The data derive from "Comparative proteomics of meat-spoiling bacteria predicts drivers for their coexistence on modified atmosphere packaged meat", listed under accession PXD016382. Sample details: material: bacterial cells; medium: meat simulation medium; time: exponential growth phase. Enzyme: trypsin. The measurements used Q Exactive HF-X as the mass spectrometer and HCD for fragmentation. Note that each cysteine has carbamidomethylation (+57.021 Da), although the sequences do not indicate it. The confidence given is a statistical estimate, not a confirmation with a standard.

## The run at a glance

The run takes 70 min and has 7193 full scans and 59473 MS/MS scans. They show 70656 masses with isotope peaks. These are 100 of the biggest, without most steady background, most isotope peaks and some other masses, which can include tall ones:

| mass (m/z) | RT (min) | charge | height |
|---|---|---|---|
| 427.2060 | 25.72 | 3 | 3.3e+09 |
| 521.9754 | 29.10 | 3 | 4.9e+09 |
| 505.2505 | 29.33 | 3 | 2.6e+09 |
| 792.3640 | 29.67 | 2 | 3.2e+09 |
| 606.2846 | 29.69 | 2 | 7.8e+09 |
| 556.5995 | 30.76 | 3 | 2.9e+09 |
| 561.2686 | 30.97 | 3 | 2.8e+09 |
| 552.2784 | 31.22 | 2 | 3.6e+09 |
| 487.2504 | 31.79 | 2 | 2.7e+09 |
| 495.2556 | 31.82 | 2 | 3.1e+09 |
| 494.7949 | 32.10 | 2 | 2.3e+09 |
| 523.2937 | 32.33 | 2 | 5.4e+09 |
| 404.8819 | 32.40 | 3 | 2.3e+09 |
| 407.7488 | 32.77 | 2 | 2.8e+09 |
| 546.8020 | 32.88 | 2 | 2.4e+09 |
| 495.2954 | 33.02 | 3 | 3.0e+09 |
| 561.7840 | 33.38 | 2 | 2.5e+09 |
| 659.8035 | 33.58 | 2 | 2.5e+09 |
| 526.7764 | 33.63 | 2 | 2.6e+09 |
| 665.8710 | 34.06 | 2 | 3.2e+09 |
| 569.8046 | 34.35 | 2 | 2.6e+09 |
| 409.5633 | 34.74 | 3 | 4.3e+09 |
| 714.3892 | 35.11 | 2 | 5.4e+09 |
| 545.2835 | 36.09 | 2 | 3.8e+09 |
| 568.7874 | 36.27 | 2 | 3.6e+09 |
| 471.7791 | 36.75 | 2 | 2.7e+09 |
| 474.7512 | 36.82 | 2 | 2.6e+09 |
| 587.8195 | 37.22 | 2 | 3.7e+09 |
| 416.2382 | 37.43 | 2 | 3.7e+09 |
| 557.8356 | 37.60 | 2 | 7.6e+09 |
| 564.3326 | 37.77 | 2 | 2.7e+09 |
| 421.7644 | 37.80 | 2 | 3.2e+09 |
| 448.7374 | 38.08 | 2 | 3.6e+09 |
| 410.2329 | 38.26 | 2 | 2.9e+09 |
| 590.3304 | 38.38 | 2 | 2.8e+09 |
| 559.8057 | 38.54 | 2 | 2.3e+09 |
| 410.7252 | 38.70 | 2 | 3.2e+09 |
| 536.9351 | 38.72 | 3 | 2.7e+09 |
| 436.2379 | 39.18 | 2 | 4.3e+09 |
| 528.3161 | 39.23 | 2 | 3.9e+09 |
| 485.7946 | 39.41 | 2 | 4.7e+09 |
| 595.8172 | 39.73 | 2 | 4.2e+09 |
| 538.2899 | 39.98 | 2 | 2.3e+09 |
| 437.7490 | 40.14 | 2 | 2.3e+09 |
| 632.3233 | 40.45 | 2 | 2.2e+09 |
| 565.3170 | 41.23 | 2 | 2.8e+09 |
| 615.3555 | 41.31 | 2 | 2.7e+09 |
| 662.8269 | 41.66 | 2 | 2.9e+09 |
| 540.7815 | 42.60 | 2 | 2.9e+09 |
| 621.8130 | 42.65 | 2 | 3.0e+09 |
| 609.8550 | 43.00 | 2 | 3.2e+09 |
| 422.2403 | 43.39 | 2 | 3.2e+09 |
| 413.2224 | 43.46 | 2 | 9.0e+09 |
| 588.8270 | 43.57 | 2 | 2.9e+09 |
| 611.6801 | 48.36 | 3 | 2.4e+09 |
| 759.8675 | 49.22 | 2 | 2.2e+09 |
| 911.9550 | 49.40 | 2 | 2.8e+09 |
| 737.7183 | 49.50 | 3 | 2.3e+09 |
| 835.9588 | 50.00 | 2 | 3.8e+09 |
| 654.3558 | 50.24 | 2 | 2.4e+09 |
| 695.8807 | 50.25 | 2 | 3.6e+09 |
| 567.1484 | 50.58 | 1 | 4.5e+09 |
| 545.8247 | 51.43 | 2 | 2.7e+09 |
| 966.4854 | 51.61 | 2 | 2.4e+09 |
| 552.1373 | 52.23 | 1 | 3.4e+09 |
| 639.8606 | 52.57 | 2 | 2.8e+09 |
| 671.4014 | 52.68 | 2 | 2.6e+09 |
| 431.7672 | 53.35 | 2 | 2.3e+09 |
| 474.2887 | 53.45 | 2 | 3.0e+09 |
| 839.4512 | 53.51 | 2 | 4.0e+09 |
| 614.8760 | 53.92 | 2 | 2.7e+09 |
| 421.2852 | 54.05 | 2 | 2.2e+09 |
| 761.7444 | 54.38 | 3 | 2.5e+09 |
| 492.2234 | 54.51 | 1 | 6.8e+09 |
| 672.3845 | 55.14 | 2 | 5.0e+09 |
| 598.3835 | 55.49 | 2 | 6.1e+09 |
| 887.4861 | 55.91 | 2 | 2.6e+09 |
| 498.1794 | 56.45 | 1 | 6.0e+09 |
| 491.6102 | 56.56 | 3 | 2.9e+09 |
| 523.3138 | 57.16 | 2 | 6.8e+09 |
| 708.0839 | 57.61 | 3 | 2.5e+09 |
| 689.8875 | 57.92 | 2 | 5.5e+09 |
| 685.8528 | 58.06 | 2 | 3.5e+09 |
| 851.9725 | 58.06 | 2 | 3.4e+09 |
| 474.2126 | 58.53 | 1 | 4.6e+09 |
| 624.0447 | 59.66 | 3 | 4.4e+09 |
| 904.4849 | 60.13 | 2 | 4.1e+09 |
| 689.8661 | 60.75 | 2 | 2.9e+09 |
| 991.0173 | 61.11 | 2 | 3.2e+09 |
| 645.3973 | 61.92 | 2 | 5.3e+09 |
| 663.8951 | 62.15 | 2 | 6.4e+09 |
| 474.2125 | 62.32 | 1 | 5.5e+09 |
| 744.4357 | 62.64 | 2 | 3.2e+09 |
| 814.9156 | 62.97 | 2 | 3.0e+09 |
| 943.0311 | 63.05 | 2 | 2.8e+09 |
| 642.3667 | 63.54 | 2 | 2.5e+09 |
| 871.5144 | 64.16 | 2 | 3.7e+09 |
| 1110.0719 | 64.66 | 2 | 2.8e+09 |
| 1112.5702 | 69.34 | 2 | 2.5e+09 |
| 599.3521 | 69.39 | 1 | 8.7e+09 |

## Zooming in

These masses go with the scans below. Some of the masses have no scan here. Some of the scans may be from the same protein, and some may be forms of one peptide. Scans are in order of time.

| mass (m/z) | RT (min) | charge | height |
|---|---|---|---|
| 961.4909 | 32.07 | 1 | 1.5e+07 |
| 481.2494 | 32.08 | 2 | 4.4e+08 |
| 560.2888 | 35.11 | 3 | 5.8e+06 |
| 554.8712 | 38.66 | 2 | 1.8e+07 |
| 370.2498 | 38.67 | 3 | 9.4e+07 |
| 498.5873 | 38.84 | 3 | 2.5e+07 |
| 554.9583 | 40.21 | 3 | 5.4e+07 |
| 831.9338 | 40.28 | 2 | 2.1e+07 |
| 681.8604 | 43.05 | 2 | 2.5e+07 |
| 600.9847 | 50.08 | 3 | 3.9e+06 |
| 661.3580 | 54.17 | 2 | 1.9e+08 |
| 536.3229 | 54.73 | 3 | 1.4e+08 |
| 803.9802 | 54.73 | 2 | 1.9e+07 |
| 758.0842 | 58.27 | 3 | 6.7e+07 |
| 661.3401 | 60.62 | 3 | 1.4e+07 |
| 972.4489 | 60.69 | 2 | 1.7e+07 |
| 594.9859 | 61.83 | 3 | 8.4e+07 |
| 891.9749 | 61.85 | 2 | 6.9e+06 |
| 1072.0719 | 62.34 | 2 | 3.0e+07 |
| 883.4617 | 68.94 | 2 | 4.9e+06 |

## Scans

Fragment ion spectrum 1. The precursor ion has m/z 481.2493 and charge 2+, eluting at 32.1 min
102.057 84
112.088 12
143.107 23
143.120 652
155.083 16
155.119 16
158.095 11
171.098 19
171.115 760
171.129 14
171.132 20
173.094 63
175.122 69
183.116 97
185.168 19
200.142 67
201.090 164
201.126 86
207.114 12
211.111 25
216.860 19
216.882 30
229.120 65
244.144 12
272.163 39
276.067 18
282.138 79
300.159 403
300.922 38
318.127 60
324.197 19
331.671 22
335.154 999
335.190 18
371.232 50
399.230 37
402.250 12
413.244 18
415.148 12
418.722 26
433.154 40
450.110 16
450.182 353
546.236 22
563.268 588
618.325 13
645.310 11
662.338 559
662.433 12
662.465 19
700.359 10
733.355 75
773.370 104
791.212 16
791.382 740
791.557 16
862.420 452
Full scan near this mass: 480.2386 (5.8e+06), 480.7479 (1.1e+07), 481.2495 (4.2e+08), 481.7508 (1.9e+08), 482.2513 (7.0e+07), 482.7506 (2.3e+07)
Peak identities: y1 +R 175.122, y2 +C 335.154, y3 +D 450.182, y4 +I 563.268, y4++ 282.138, y5 +V 662.338, y5++ 331.671, y6 +E 791.382, y7 +A 862.420, b2 +VA 171.115, b3 +E 300.159, b4 +V 399.230, y1-NH3 158.095, y2-NH3 318.127, y3-NH3 433.154, y4-NH3 546.236, y5-NH3 645.310, y6-H2O 773.370, a2 143.120, a3 272.163, a4 371.232, internal-AE-CO 173.094, internal-AE 201.090, internal-EV-CO 201.126, internal-EV-H2O 211.111, internal-EV 229.120, internal-DC 276.067, internal-AEVI 413.244, immonium E 102.057, immonium R-NH3 112.088
Possible peptides:
1. VAEVIDCR 0.99
Source protein: Methionine--tRNA ligase (metG, A0AAW8R6U2)

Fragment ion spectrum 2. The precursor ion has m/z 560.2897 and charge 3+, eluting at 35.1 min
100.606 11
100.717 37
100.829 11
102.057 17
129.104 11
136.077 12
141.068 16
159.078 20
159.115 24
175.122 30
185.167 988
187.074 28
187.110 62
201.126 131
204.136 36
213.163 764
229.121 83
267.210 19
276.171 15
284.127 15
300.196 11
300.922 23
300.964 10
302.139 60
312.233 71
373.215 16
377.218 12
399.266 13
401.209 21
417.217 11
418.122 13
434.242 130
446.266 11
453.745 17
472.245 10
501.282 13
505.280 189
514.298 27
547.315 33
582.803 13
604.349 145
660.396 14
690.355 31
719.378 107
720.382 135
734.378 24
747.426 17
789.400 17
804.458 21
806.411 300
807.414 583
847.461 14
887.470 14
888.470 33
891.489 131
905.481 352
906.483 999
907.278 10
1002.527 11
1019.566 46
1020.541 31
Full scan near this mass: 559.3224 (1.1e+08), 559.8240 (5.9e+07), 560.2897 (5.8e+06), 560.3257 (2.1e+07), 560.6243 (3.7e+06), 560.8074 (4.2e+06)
Peak identities: y2 +GK 204.136, y7 734.378, y8 +L 847.461, y11++ +GM(ox)I 582.803, y13++ +SQ 690.355, b2 +GE 187.074, y1-H2O 129.104, y2-NH3 187.110, y3-NH3 302.139, a2 159.078, immonium E 102.057
Possible peptides:
1. GEISQGM(ox)ILSAEKDGK 0.90
Source protein: Methionine--tRNA ligase (metG, A0AAW8R6U2)
Likely co-fragmented peptide: VIVSDVAGTTR (2+), giving y1 175.122, b2 213.163, y2 276.171, b3 312.233, y3 377.218, b4 399.266, y4 434.242, y5 505.280, y6 604.349, y7 719.378, y8 806.411, y9 905.481

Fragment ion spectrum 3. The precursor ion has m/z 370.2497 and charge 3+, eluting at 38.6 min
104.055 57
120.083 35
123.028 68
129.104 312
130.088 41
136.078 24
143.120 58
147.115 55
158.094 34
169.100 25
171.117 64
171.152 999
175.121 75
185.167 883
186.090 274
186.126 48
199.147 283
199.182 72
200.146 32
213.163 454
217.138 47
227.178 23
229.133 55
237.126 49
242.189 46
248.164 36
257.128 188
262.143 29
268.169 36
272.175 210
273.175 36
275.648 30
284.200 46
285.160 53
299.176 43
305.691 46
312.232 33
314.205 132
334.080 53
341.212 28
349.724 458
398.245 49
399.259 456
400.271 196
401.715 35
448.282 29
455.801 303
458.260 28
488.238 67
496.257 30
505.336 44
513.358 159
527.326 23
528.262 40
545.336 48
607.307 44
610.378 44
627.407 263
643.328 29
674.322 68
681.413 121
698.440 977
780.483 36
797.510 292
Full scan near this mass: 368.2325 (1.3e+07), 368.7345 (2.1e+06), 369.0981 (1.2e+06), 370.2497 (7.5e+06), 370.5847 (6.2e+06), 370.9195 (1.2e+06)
Peak identities: y1 +R 175.121, y2 +P 272.175, y3 +K 400.271, y4 +L 513.358, y5 +N 627.407, y5++ 314.205, y6 +A 698.440, y6++ 349.724, y7 +V 797.510, y7++ 399.259, y8++ +I 455.801, y9++ +V 505.336, b2 +VV 199.147, b3 +I 312.232, y1-NH3 158.094, y5-NH3 610.378, y5-NH3++ 305.691, y6-NH3 681.413, y6-NH3++ 341.212, y7-NH3 780.483, a2 171.152, internal-VA-CO 143.120, internal-VA 171.117, internal-VI-CO 185.167, internal-AN 186.090, internal-VI 213.163, internal-LK 242.189, internal-IVA 284.200, internal-VAN 285.160, internal-ANL 299.176, internal-IVAN 398.245
Possible peptides:
1. VVIVANLKPR 0.99
Source protein: Methionine--tRNA ligase (metG, A0AAW8R6U2)

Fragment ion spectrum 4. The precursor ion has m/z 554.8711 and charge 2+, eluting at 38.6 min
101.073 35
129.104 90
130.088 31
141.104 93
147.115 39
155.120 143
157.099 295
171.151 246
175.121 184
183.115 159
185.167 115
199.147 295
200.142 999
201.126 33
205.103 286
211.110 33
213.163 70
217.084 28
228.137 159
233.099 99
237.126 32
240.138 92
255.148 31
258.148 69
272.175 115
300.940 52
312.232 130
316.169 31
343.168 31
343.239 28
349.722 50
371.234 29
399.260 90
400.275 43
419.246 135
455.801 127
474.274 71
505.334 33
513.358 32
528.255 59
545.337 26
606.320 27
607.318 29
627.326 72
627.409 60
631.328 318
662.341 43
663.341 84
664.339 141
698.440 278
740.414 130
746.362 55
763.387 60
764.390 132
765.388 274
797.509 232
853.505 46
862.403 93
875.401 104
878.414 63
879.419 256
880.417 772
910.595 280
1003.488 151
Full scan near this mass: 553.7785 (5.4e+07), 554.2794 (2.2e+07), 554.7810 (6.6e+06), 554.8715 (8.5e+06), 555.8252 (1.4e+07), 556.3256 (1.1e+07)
The same neutral mass as scan 3, in a different charge state and at about the same time. Shared peaks include scan 3's y3, y4, y6, y6++, y7, y7++, y8++ and y9++.
Peak identities: y1 +R 175.121, y2 +P 272.175, y3 +K 400.275, y4 +L 513.358, y6 +AN 698.440, y6++ 349.722, y7 +V 797.509, y7++ 399.260, y8 +I 910.595, y8++ 455.801, y9++ +V 505.334, b2 +VV 199.147, b3 +I 312.232, y2-NH3 255.148, a2 171.151
Possible peptides:
1. VVIVANLKPR 0.99
Source protein: Methionine--tRNA ligase (metG, A0AAW8R6U2)
Likely co-fragmented peptide: GSLLLVTHDR (2+), giving b3 258.148, b4 371.234, y5 627.326, y6 740.414, y7 853.505

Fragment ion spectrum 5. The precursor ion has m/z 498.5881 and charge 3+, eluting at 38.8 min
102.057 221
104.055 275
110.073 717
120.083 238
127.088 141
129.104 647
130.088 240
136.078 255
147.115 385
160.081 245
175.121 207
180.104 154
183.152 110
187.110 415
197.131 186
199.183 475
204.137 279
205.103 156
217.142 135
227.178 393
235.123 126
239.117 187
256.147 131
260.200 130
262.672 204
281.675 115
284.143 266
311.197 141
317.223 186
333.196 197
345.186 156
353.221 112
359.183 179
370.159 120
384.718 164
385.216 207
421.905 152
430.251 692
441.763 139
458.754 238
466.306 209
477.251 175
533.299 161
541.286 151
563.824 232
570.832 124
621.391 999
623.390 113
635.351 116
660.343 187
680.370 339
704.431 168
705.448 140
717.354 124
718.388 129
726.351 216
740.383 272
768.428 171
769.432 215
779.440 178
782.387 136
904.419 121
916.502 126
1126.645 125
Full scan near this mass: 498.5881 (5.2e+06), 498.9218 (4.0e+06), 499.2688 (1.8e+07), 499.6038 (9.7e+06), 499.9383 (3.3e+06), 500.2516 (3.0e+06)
Peak identities: y1 +K 147.115, y2 +W 333.196, y3 +P 430.251, y5 +TE 660.343, y7 +DE 904.419, b4 477.251, y1-H2O 129.104, y1-NH3 130.088, y4-H2O 541.286, immonium E 102.057, immonium Y 136.078
Possible peptides:
1. ANKYIDETEPWK 0.99
Source protein: Methionine--tRNA ligase (metG, A0AAW8R6U2)

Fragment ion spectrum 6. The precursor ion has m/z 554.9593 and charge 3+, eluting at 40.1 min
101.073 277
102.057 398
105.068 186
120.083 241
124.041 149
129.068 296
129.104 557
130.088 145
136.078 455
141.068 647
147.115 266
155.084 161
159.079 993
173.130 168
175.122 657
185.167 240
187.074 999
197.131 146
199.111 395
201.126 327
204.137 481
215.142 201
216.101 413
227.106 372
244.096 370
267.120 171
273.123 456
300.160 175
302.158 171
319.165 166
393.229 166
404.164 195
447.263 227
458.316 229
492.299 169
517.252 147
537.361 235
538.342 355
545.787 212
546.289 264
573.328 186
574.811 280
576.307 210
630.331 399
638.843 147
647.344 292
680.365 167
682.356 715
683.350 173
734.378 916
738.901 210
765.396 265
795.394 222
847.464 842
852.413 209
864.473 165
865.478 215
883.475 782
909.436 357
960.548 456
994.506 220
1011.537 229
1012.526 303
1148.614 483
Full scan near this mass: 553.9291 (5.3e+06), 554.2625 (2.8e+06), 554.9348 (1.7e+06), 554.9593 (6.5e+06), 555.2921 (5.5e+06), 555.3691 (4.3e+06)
Against scan 2, this peptide measures about 15.99 Da lighter. Recurring here: that scan's b2, y2, y7 and y8. Shifted by that mass, divided by the ion's charge: that scan's y11++ to 574.811, y13++ to 682.356.
Peak identities: y1 +K 147.115, y2 +G 204.137, y3 +D 319.165, y4 +K 447.263, y5 +E 576.307, y6 +A 647.344, y7 +S 734.378, y8 +L 847.464, y9 +I 960.548, y11 +GM 1148.614, y11++ 574.811, y12++ +Q 638.843, y13++ +S 682.356, y14++ +I 738.901, b2 +GE 187.074, b3 +I 300.160, y1-H2O 129.104, y1-NH3 130.088, y12-NH3++ 630.331, a2 159.079, internal-SQG 273.123, internal-GMI 302.158, internal-SQGM 404.164, immonium Q 101.073, immonium E 102.057
Possible peptides:
1. GEISQGMILSAEKDGK 0.99
Source protein: Methionine--tRNA ligase (metG, A0AAW8R6U2)

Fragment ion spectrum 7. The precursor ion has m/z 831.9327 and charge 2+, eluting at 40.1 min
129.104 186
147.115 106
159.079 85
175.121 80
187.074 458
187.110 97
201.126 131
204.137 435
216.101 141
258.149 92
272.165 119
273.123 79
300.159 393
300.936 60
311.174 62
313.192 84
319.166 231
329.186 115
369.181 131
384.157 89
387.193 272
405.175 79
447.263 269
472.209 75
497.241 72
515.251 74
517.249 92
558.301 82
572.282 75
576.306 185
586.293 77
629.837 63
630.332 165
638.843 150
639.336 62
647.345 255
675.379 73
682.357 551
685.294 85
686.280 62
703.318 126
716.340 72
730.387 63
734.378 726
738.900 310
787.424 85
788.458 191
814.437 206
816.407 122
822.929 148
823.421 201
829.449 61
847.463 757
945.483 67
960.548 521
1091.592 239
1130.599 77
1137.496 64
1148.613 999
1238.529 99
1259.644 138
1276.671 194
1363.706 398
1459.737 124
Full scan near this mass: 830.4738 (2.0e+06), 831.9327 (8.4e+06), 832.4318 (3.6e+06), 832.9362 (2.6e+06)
The same neutral mass as scan 6, in a different charge state and at about the same time. Shared peaks include scan 6's y6, y7, y8, y9, y11, y12++, y13++ and y14++.
Peak identities: y1 +K 147.115, y2 +G 204.137, y3 +D 319.166, y4 +K 447.263, y5 +E 576.306, y6 +A 647.345, y7 +S 734.378, y8 +L 847.463, y9 +I 960.548, y10 +M 1091.592, y11 +G 1148.613, y12 +Q 1276.671, y12++ 638.843, y13 +S 1363.706, y13++ 682.357, y14++ +I 738.900, b2 +GE 187.074, b3 +I 300.159, b4 +S 387.193, b5 +Q 515.251, b7 +GM 703.318, b8 +I 816.407, b14 1459.737, y1-H2O 129.104, y2-NH3 187.110, y5-H2O 558.301, y8-H2O 829.449, y11-H2O 1130.599, y12-NH3 1259.644, y12-H2O++ 629.837, y12-NH3++ 630.332, y14-NH3++ 730.387, b4-H2O 369.181, b5-H2O 497.241, a2 159.079, a3 272.165, precursor-H2O++ 822.929, precursor-NH3++ 823.421, internal-IS 201.126, internal-SQ 216.101, internal-EK 258.149, internal-SQG 273.123, internal-ISQ-H2O 311.174, internal-ISQ 329.186
Possible peptides:
1. GEISQGMILSAEKDGK 0.99
Source protein: Methionine--tRNA ligase (metG, A0AAW8R6U2)

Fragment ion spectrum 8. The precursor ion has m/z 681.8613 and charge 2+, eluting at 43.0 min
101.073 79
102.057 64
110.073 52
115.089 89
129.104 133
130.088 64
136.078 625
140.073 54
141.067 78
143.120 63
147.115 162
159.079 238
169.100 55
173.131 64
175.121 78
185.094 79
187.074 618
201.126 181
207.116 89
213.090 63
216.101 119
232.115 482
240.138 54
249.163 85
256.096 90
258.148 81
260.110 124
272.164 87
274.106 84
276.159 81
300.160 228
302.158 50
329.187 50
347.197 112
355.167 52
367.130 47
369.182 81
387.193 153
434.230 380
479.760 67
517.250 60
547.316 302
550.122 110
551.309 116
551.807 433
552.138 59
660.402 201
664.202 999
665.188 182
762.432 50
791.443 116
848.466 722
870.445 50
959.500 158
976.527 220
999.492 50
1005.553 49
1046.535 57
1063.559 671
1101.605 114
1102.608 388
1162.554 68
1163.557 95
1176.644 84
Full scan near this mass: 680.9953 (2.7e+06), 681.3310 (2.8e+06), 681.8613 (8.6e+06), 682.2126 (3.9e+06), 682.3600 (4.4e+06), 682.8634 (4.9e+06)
Compared with scan 7, the neutral mass is about 300.14 Da lighter. Shared peaks include that scan's b2, b3, b4 and y1. Shifted by that mass: scan 7's y5 to 276.159 (y2 here), y6 to 347.197 (y3 here), y7 to 434.230 (y4 here), y8 to 547.316 (y5 here), y9 to 660.402 (y6 here).
Peak identities: y1 +K 147.115, y2 +E 276.159, y3 +A 347.197, y4 +S 434.230, y5 +L 547.316, y6 +I 660.402, y7 +M 791.443, y8 +G 848.466, y9 +Q 976.527, y10 +S 1063.559, y11 +I 1176.644, b2 +GE 187.074, b3 +I 300.160, b4 +S 387.193, y1-H2O 129.104, y1-NH3 130.088, y2-H2O 258.148, y3-H2O 329.187, y9-NH3 959.500, y9-H2O++ 479.760, y10-NH3 1046.535, b4-H2O 369.182, b10-NH3 999.492, a2 159.079, a3 272.164, internal-IS-CO 173.131, internal-IS 201.126, internal-SQ 216.101, internal-GMI 302.158, immonium Q 101.073, immonium E 102.057
Possible peptides:
1. GEISQGMILSAEK 0.99
Source protein: Methionine--tRNA ligase (metG, A0AAW8R6U2)

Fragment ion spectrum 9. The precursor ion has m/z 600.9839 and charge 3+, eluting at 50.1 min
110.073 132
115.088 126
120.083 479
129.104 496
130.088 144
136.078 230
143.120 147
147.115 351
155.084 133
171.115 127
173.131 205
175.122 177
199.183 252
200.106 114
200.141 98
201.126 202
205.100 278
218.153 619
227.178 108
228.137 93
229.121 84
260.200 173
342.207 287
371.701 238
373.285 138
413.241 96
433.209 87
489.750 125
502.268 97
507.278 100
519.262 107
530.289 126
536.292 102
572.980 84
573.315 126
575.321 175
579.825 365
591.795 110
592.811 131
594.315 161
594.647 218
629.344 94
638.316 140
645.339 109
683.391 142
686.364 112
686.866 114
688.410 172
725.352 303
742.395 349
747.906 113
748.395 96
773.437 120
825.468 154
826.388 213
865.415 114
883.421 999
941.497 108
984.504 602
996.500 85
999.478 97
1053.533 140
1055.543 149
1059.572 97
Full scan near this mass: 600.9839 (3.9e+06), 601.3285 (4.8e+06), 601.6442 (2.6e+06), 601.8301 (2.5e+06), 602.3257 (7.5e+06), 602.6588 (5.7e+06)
Peak identities: y1 +R 175.122, y5 575.321, y6 +L 688.410, y7 +H 825.468, y7++ 413.241, y9++ +M(ox)V 536.292, y11++ +SV 629.344, y12++ +N 686.364, b2 +QA 200.106, precursor-H2O+++ 594.315, precursor-NH3+++ 594.647, immonium H 110.073, y12++ M+1 686.866
Possible peptides:
1. QADLNSVM(ox)VHLAESLR isolated at M+2 0.85
Source protein: Methionine--tRNA ligase (metG, A0AAW8R6U2)

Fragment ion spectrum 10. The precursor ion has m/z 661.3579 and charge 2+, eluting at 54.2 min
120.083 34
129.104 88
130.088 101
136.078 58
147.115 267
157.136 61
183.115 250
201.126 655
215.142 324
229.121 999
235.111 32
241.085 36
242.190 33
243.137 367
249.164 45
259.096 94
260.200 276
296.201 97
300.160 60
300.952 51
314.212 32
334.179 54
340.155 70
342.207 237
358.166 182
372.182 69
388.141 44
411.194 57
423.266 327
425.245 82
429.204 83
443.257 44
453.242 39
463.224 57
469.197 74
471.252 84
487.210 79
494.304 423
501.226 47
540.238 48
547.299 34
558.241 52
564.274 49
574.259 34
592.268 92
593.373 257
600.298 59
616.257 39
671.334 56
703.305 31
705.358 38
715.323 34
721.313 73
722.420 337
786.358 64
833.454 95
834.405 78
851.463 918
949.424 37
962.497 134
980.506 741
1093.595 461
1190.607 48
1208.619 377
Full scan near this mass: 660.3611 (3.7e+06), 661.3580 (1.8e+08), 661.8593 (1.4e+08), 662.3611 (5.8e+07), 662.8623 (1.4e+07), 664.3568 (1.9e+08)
Peak identities: y1 +K 147.115, y2 +I 260.200, y3 +Y 423.266, y4 +A 494.304, y5 +V 593.373, y6 +E 722.420, y7 +E 851.463, y8 +E 980.506, y9 +L 1093.595, y9++ 547.299, y10 +D 1208.619, b2 +LD 229.121, b3 +L 342.207, b4 +E 471.252, b5 +E 600.298, y1-H2O 129.104, y1-NH3 130.088, y2-H2O 242.190, y7-H2O 833.454, y8-H2O 962.497, y10-H2O 1190.607, b4-H2O 453.242, a2 201.126, a3 314.212, a4 443.257, internal-LE-CO 215.142, internal-AY 235.111, internal-EE-H2O 241.085, internal-LE 243.137, internal-EE 259.096, internal-EVA 300.160, internal-VAY 334.179, internal-DLE-H2O 340.155, internal-DLE 358.166, internal-LEE 372.182, internal-EEE 388.141, internal-EEVA 429.204, internal-EVAY 463.224, internal-DLEE 487.210, internal-LEEE 501.226, immonium Y 136.078
Possible peptides:
1. LDLEEEVAYIK 0.99
Source protein: Methionine--tRNA ligase (metG, A0AAW8R6U2)

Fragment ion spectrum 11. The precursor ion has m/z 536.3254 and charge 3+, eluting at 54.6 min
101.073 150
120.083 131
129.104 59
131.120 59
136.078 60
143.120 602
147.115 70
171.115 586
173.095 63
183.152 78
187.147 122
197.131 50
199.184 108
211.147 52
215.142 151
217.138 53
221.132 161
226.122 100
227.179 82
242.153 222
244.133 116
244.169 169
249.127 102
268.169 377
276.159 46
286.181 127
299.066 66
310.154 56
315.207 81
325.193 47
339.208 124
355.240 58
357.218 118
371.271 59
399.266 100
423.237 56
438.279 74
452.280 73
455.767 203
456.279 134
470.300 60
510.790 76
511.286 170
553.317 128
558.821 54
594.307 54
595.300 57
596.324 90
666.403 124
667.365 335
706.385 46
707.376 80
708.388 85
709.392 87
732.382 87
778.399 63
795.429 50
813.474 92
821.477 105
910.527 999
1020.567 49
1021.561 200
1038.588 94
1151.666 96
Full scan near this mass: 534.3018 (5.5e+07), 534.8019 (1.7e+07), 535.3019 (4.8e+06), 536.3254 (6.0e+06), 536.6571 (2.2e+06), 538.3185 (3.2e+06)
Peak identities: y1 +K 147.115, y2 +P 244.169, y3 +A 315.207, y5 +TH 553.317, y6 +L 666.403, y7 +F 813.474, y8 +P 910.527, y8++ 455.767, y9 +Q 1038.588, y10 +L 1151.666, b2 +VA 171.115, b3 +A 242.153, y1-H2O 129.104, y9-NH3 1021.561, y9-H2O++ 510.790, y9-NH3++ 511.286, b4-H2O 325.193, b5-H2O 438.279, a2 143.120, internal-AT 173.095, internal-TL-CO 187.147, internal-TL-H2O 197.131, internal-LL-CO 199.184, internal-TL 215.142, internal-QP 226.122, internal-LL 227.179, internal-AAT 244.133, internal-ATL-H2O 268.169, internal-ATL 286.181, internal-THA 310.154, internal-LQP 339.208, internal-LLQ 355.240, internal-AATL 357.218, internal-ATLL 399.266, internal-PFLTH 596.324, internal-PFLTHA 667.365, immonium Q 101.073, immonium F 120.083
Possible peptides:
1. VAATLLQPFLTHAPK 0.99
Source protein: Methionine--tRNA ligase (metG, A0AAW8R6U2)

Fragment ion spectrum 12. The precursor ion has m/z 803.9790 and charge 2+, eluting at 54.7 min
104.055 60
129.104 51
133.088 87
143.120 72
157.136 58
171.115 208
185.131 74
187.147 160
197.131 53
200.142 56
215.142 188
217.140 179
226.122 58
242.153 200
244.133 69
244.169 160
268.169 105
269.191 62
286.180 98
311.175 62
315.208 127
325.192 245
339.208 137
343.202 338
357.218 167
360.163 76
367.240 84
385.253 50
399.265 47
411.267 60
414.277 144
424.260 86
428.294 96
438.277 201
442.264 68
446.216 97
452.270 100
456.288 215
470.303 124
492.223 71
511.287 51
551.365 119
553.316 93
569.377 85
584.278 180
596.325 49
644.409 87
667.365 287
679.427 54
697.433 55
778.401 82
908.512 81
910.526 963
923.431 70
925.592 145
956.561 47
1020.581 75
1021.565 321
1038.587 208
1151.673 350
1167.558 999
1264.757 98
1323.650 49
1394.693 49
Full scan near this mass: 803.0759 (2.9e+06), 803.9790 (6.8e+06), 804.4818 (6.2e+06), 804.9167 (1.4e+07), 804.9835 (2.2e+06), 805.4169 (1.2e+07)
Same neutral mass as scan 11, at another charge and at about the same time. The peaks in common include that scan's b2, b3, y2, y3, y5, y8, y9 and y10.
Peak identities: y2 +PK 244.169, y3 +A 315.208, y4 +H 452.270, y5 +T 553.316, y8 +PFL 910.526, y9 +Q 1038.587, y10 +L 1151.673, y11 +L 1264.757, b2 +VA 171.115, b3 +A 242.153, b4 +T 343.202, b5 +L 456.288, b6 +L 569.377, b7 +Q 697.433, y1-H2O 129.104, y9-H2O 1020.581, y9-NH3 1021.565, y9-NH3++ 511.287, b4-H2O 325.192, b5-H2O 438.277, b6-H2O 551.365, b7-H2O 679.427, a2 143.120, a5 428.294, internal-TL-CO 187.147, internal-TL-H2O 197.131, internal-TL 215.142, internal-QP 226.122, internal-AAT 244.133, internal-ATL-H2O 268.169, internal-ATL 286.180, internal-LQP 339.208, internal-AATL 357.218, internal-ATLL 399.265, internal-PFLTH 596.325, internal-PFLTHA 667.365
Possible peptides:
1. VAATLLQPFLTHAPK 0.99
Source protein: Methionine--tRNA ligase (metG, A0AAW8R6U2)

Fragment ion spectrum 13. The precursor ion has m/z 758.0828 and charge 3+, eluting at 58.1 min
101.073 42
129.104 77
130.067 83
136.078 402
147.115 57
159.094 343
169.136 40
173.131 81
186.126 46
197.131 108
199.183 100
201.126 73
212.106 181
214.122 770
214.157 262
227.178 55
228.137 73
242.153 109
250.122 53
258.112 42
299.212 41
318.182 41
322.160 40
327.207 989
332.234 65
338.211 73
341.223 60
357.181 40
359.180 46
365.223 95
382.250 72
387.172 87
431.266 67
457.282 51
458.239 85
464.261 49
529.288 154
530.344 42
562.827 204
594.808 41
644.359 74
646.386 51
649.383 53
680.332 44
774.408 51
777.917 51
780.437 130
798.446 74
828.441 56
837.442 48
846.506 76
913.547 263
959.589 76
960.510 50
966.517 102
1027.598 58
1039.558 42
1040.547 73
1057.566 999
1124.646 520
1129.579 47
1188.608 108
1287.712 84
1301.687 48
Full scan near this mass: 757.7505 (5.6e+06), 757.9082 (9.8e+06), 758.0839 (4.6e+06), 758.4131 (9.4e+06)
Peak identities: y1 +K 147.115, y3 +GK 332.234, y8 913.547, y8++ 457.282, y9 +N 1027.598, y10 +P 1124.646, y10++ 562.827, y11 +Y 1287.712, y11++ 644.359, y14++ +AEW 837.442, b2 +QI 242.153, b8 798.446, y1-H2O 129.104, y14-H2O++ 828.441, b3-NH3 338.211, b8-H2O 780.437, b9-H2O 966.517, b10-H2O 1129.579, a1 101.073, a2 214.157, internal-GVA 228.137, internal-IGK 299.212, internal-GVAE 357.181, internal-AEW 387.172, internal-PNPEEL 680.332, immonium Y 136.078, immonium W 159.094
Possible peptides:
1. QILSGVAEWYPNPEELIGKK isolated at M+1 0.90
Source protein: Methionine--tRNA ligase (metG, A0AAW8R6U2)

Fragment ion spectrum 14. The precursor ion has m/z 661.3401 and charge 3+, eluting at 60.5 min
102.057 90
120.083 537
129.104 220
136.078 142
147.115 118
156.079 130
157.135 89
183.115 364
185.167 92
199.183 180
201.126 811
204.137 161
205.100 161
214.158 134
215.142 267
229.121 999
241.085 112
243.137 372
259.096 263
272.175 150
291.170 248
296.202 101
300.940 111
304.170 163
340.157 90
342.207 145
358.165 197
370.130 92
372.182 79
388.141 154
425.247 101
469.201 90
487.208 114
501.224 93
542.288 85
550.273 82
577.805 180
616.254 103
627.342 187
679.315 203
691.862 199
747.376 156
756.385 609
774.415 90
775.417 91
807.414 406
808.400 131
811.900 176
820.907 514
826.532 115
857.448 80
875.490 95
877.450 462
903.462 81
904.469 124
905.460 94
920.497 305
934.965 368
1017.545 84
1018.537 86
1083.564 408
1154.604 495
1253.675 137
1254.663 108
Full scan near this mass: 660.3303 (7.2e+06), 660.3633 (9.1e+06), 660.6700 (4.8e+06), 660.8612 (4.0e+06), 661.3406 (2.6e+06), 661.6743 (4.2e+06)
Relative to scan 10, this peptide measures about 660.30 Da heavier. The peaks in common include that scan's b2, b3 and y1. Shifted by that mass, divided by the ion's charge: scan 10's y2 to 920.497 (y8 here), y3 to 1083.564 (y9 here), y4 to 1154.604 (y10 here), y5 to 1253.675 (y11 here), y9++ to 877.450 (y15++ here).
Peak identities: y1 +K 147.115, y2 +G 204.137, y3 +S 291.170, y5 +QM 550.273, y6 +E 679.315, y7 +K 807.414, y8 +I 920.497, y9 +Y 1083.564, y9++ 542.288, y10 +A 1154.604, y10++ 577.805, y11 +V 1253.675, y11++ 627.342, y12++ +E 691.862, y13++ +E 756.385, y14++ +E 820.907, y15++ +L 877.450, y16++ +D 934.965, b2 +LD 229.121, b3 +L 342.207, y1-H2O 129.104, y13-H2O++ 747.376, y14-H2O++ 811.900, a2 201.126, internal-LE-CO 215.142, internal-EE-H2O 241.085, internal-LE 243.137, internal-EE 259.096, internal-DLE-H2O 340.157, internal-DLE 358.165, internal-EEE-H2O 370.130, internal-LEE 372.182, internal-EEE 388.141, internal-DLEE 487.208, internal-LEEE 501.224, immonium E 102.057, immonium Y 136.078
Possible peptides:
1. LDLEEEVAYIKEQMSGK 0.99
Source protein: Methionine--tRNA ligase (metG, A0AAW8R6U2)

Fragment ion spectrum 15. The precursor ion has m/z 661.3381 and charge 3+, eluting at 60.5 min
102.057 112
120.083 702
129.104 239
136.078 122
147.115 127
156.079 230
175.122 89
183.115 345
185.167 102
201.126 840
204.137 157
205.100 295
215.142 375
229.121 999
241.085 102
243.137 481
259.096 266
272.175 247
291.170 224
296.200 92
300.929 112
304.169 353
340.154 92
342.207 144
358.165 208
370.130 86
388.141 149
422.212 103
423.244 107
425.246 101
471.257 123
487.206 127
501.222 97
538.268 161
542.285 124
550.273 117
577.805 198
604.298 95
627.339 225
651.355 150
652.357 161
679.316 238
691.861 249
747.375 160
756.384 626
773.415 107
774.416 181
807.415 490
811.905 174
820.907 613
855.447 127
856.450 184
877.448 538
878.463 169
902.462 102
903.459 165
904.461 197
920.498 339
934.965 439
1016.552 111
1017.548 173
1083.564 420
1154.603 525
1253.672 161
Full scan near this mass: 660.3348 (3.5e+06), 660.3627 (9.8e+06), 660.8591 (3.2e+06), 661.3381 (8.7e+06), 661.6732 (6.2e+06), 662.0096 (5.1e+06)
The same precursor as scan 14 and at about the same time. Recurring here: that scan's y10++, y11, y11++, y12++, y13++, y14++, y15++ and y16++.
Peak identities: y1 +K 147.115, y2 +G 204.137, y3 +S 291.170, y4 +M 422.212, y5 +Q 550.273, y6 +E 679.316, y7 +K 807.415, y8 +I 920.498, y9 +Y 1083.564, y9++ 542.285, y10 +A 1154.603, y10++ 577.805, y11 +V 1253.672, y11++ 627.339, y12++ +E 691.861, y13++ +E 756.384, y14++ +E 820.907, y15++ +L 877.448, y16++ +D 934.965, b2 +LD 229.121, b3 +L 342.207, b11++ 652.357, y1-H2O 129.104, y13-H2O++ 747.375, y14-H2O++ 811.905, a2 201.126, internal-LE-CO 215.142, internal-EE-H2O 241.085, internal-LE 243.137, internal-EE 259.096, internal-DLE-H2O 340.154, internal-DLE 358.165, internal-EEE-H2O 370.130, internal-EEE 388.141, internal-DLEE 487.206, internal-LEEE 501.222, immonium E 102.057, immonium Y 136.078
Possible peptides:
1. LDLEEEVAYIKEQMSGK 0.99
Source protein: Methionine--tRNA ligase (metG, A0AAW8R6U2)

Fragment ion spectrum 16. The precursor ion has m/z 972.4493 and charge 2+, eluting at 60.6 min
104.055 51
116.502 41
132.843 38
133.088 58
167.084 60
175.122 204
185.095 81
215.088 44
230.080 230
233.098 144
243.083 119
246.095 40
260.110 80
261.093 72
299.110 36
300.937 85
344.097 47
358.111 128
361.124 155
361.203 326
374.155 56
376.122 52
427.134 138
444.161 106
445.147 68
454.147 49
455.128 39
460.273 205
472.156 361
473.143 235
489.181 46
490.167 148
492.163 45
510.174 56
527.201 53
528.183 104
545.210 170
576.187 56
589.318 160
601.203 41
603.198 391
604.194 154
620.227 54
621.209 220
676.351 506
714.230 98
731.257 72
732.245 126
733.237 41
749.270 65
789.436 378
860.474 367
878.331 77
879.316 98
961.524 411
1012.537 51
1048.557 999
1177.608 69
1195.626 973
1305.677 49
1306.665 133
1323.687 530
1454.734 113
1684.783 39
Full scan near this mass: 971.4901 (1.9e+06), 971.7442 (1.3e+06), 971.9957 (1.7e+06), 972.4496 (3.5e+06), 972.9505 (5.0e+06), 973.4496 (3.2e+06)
Peak identities: y1 +R 175.122, y2 +W 361.203, y3 +V 460.273, y4 +E 589.318, y5 +S 676.351, y6 +L 789.436, y7 +A 860.474, y8 +T 961.524, y9 +S 1048.557, y10 +F 1195.626, y11 +Q 1323.687, y12 +M 1454.734, b2 +EM 261.093, b3 +D 376.122, b4 +N 490.167, b5 +M 621.209, b6 +Q 749.270, y10-H2O 1177.608, y11-H2O 1305.677, y11-NH3 1306.665, b2-H2O 243.083, b3-H2O 358.111, b4-H2O 472.156, b4-NH3 473.143, b5-H2O 603.198, b6-H2O 731.257, b6-NH3 732.245, b7-H2O 878.331, b7-NH3 879.316, a2 233.098, internal-DN 230.080, internal-NM 246.095, internal-MQ 260.110, internal-MDN 361.124, internal-NMQ 374.155, internal-DNMQ 489.181, internal-MDNM 492.163, immonium M 104.055
Possible peptides:
1. EMDNMQFSTALSEVWR 0.99
Source protein: Methionine--tRNA ligase (metG, A0AAW8R6U2)

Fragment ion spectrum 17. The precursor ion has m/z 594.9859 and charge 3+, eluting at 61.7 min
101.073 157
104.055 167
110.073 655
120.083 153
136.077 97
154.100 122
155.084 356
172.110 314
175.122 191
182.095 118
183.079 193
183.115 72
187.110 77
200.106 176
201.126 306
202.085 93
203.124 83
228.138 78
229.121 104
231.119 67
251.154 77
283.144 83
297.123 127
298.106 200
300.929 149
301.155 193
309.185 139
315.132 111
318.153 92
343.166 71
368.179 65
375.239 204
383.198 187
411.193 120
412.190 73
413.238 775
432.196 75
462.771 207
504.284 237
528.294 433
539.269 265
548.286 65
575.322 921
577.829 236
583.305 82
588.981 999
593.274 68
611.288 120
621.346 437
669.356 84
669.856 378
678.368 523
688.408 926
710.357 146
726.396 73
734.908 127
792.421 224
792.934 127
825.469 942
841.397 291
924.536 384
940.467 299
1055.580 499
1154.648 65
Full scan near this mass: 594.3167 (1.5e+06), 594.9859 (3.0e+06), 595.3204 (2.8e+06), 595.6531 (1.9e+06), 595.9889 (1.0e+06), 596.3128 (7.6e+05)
Peak identities: y1 +R 175.122, y3 +SL 375.239, y4 +E 504.284, y5 +A 575.322, y6 +L 688.408, y7 +H 825.469, y7++ 413.238, y8 +V 924.536, y8++ 462.771, y9 +M 1055.580, y9++ 528.294, y10 +V 1154.648, y10++ 577.829, y11++ +S 621.346, y12++ +N 678.368, y13++ +L 734.908, y14++ +D 792.421, b2 +QA 200.106, b3 +D 315.132, y12-H2O++ 669.356, y12-NH3++ 669.856, y13-NH3++ 726.396, b2-H2O 182.095, b2-NH3 183.079, b3-H2O 297.123, b3-NH3 298.106, b4-NH3 411.193, b6-H2O 611.288, b7-H2O 710.357, b8-H2O 841.397, b9-H2O 940.467, b10-H2O++ 539.269, a1 101.073, a2 172.110, precursor-H2O+++ 588.981, internal-SL-H2O 183.115, internal-SV 187.110, internal-SL 201.126, internal-NS 202.085, internal-VM-CO 203.124, internal-LN 228.138, internal-DL 229.121, internal-VM 231.119, internal-HL 251.154, internal-NSV-H2O 283.144, internal-NSV 301.155, internal-SVM 318.153, internal-DLN 343.166, internal-MVH 368.179, internal-NSVM 432.196, immonium M 104.055, immonium H 110.073
Possible peptides:
1. QADLNSVMVHLAESLR 0.99
Source protein: Methionine--tRNA ligase (metG, A0AAW8R6U2)

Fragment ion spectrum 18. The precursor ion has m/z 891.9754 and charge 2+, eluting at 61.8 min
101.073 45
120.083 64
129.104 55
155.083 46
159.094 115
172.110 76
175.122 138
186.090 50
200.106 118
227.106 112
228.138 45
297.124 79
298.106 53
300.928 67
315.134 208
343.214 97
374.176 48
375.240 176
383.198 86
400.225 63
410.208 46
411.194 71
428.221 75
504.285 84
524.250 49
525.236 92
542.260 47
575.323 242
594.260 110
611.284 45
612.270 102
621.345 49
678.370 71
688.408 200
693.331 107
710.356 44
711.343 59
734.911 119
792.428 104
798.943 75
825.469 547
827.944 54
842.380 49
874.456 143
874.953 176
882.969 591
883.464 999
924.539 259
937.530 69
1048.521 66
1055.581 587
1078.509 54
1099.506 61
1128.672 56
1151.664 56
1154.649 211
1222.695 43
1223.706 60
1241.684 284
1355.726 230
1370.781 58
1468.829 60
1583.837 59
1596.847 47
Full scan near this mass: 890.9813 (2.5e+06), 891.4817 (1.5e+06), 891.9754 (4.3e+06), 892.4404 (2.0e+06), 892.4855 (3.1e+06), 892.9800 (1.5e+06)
The same neutral mass as scan 17, at another charge and at about the same time. Recurring here: that scan's y7, y8, y9, y10, y11++, y12++, y13++ and y14++.
Peak identities: y1 +R 175.122, y3 +SL 375.240, y4 +E 504.285, y5 +A 575.323, y6 +L 688.408, y7 +H 825.469, y8 +V 924.539, y9 +M 1055.581, y10 +V 1154.649, y11 +S 1241.684, y11++ 621.345, y12 +N 1355.726, y12++ 678.370, y13++ +L 734.911, y14 +D 1583.837, y14++ 792.428, y15++ +A 827.944, b2 +QA 200.106, b3 +D 315.134, b4 +L 428.221, b5 +N 542.260, b3-H2O 297.124, b3-NH3 298.106, b4-H2O 410.208, b4-NH3 411.194, b5-H2O 524.250, b5-NH3 525.236, b6-H2O 611.284, b6-NH3 612.270, b7-H2O 710.356, b7-NH3 711.343, b8-NH3 842.380, b10-NH3 1078.509, a1 101.073, a2 172.110, a4 400.225, precursor-H2O++ 882.969, precursor-NH3++ 883.464, internal-LN 228.138
Possible peptides:
1. QADLNSVMVHLAESLR 0.99
Source protein: Methionine--tRNA ligase (metG, A0AAW8R6U2)

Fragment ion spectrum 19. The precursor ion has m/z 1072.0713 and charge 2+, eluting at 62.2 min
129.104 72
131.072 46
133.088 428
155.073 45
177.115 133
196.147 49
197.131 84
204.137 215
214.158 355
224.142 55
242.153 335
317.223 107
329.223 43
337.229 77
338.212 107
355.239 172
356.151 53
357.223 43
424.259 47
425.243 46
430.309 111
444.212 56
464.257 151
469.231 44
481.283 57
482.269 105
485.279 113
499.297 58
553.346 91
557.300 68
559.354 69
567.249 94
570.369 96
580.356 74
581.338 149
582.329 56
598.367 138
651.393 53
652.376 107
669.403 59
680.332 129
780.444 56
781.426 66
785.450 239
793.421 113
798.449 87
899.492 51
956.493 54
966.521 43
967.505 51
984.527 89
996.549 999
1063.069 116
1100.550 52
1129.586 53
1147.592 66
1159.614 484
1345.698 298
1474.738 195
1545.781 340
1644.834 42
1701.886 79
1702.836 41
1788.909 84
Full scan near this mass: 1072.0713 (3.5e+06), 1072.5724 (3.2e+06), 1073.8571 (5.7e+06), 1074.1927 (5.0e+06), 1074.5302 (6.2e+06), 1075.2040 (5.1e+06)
Peak identities: y2 +GK 204.137, y3 +I 317.223, y4 +L 430.309, y5 +E 559.354, y7 +PE 785.450, y8 +N 899.492, y9 +P 996.549, y10 +Y 1159.614, y11 +W 1345.698, y12 +E 1474.738, y13 +A 1545.781, y14 +V 1644.834, y15 +G 1701.886, y16 +S 1788.909, b2 +QI 242.153, b3 +L 355.239, b5 +SG 499.297, b6 +V 598.367, b7 +A 669.403, b8 +E 798.449, b9 +W 984.527, b10 +Y 1147.592, y1-H2O 129.104, b2-H2O 224.142, b3-H2O 337.229, b3-NH3 338.212, b4-H2O 424.259, b4-NH3 425.243, b5-H2O 481.283, b5-NH3 482.269, b6-H2O 580.356, b6-NH3 581.338, b7-H2O 651.393, b7-NH3 652.376, b8-H2O 780.444, b8-NH3 781.426, b9-H2O 966.521, b9-NH3 967.505, b10-H2O 1129.586, a2 214.158, a6 570.369, precursor-H2O++ 1063.069, internal-PEE 356.151, internal-PNPEE 567.249, internal-PNPEEL 680.332
Possible peptides:
1. QILSGVAEWYPNPEELIGK 0.99
Source protein: Methionine--tRNA ligase (metG, A0AAW8R6U2)

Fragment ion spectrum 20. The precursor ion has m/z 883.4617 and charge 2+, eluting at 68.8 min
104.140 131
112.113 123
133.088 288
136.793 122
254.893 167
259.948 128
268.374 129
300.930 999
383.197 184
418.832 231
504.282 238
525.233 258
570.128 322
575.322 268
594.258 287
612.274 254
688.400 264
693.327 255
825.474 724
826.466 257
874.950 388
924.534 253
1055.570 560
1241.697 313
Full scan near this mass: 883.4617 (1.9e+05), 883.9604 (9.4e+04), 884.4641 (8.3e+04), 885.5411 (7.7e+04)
Against scan 17, this peptide measures about 17.03 Da lighter. Recurring here: scan 17's y4, y5, y6, y7, y8 and y9.
Peak identities: y4 504.282, y5 +A 575.322, y6 +L 688.400, y7 +H 825.474, y8 +V 924.534, y9 +M 1055.570, y11 +SV 1241.697, b5 525.233, b6 +S 612.274, b6-H2O 594.258, b7-H2O 693.327, precursor-NH3++ 874.950
Possible peptides:
1. (pyro)-QADLNSVMVHLAESLR 0.99
Source protein: Methionine--tRNA ligase (metG, A0AAW8R6U2)

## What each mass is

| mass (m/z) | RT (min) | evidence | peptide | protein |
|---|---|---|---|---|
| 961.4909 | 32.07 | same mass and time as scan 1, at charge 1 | VAEVIDCR | metG |
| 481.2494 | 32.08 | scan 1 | VAEVIDCR | metG |
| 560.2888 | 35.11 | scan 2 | GEISQGM(ox)ILSAEKDGK | metG |
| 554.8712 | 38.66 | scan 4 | VVIVANLKPR | metG |
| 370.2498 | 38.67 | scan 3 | VVIVANLKPR | metG |
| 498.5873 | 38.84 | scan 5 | ANKYIDETEPWK | metG |
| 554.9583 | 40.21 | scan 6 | GEISQGMILSAEKDGK | metG |
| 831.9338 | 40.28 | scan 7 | GEISQGMILSAEKDGK | metG |
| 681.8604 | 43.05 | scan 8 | GEISQGMILSAEK | metG |
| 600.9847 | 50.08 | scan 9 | QADLNSVM(ox)VHLAESLR isolated at M+2 | metG |
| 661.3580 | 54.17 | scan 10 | LDLEEEVAYIK | metG |
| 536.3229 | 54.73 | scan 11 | VAATLLQPFLTHAPK | metG |
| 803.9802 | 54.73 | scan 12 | VAATLLQPFLTHAPK | metG |
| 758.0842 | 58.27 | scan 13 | QILSGVAEWYPNPEELIGKK isolated at M+1 | metG |
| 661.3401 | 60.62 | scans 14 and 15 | LDLEEEVAYIKEQMSGK | metG |
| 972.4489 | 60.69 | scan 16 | EMDNMQFSTALSEVWR | metG |
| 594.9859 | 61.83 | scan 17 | QADLNSVMVHLAESLR | metG |
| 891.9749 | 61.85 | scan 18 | QADLNSVMVHLAESLR | metG |
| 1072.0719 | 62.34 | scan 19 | QILSGVAEWYPNPEELIGK | metG |
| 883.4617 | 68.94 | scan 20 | (pyro)-QADLNSVMVHLAESLR | metG |

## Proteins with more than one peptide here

- Scans 1, 2, 3, 4, 5, 6, 7, 8, 9, 10, 11, 12, 13, 14, 15, 16, 17, 18, 19 and 20: 12 peptides of Methionine--tRNA ligase (metG, A0AAW8R6U2). These scans cover residues 412-427, 432-443, 451-481, 522-538, 580-587, 609-638 and 642-657 of its 674 residues.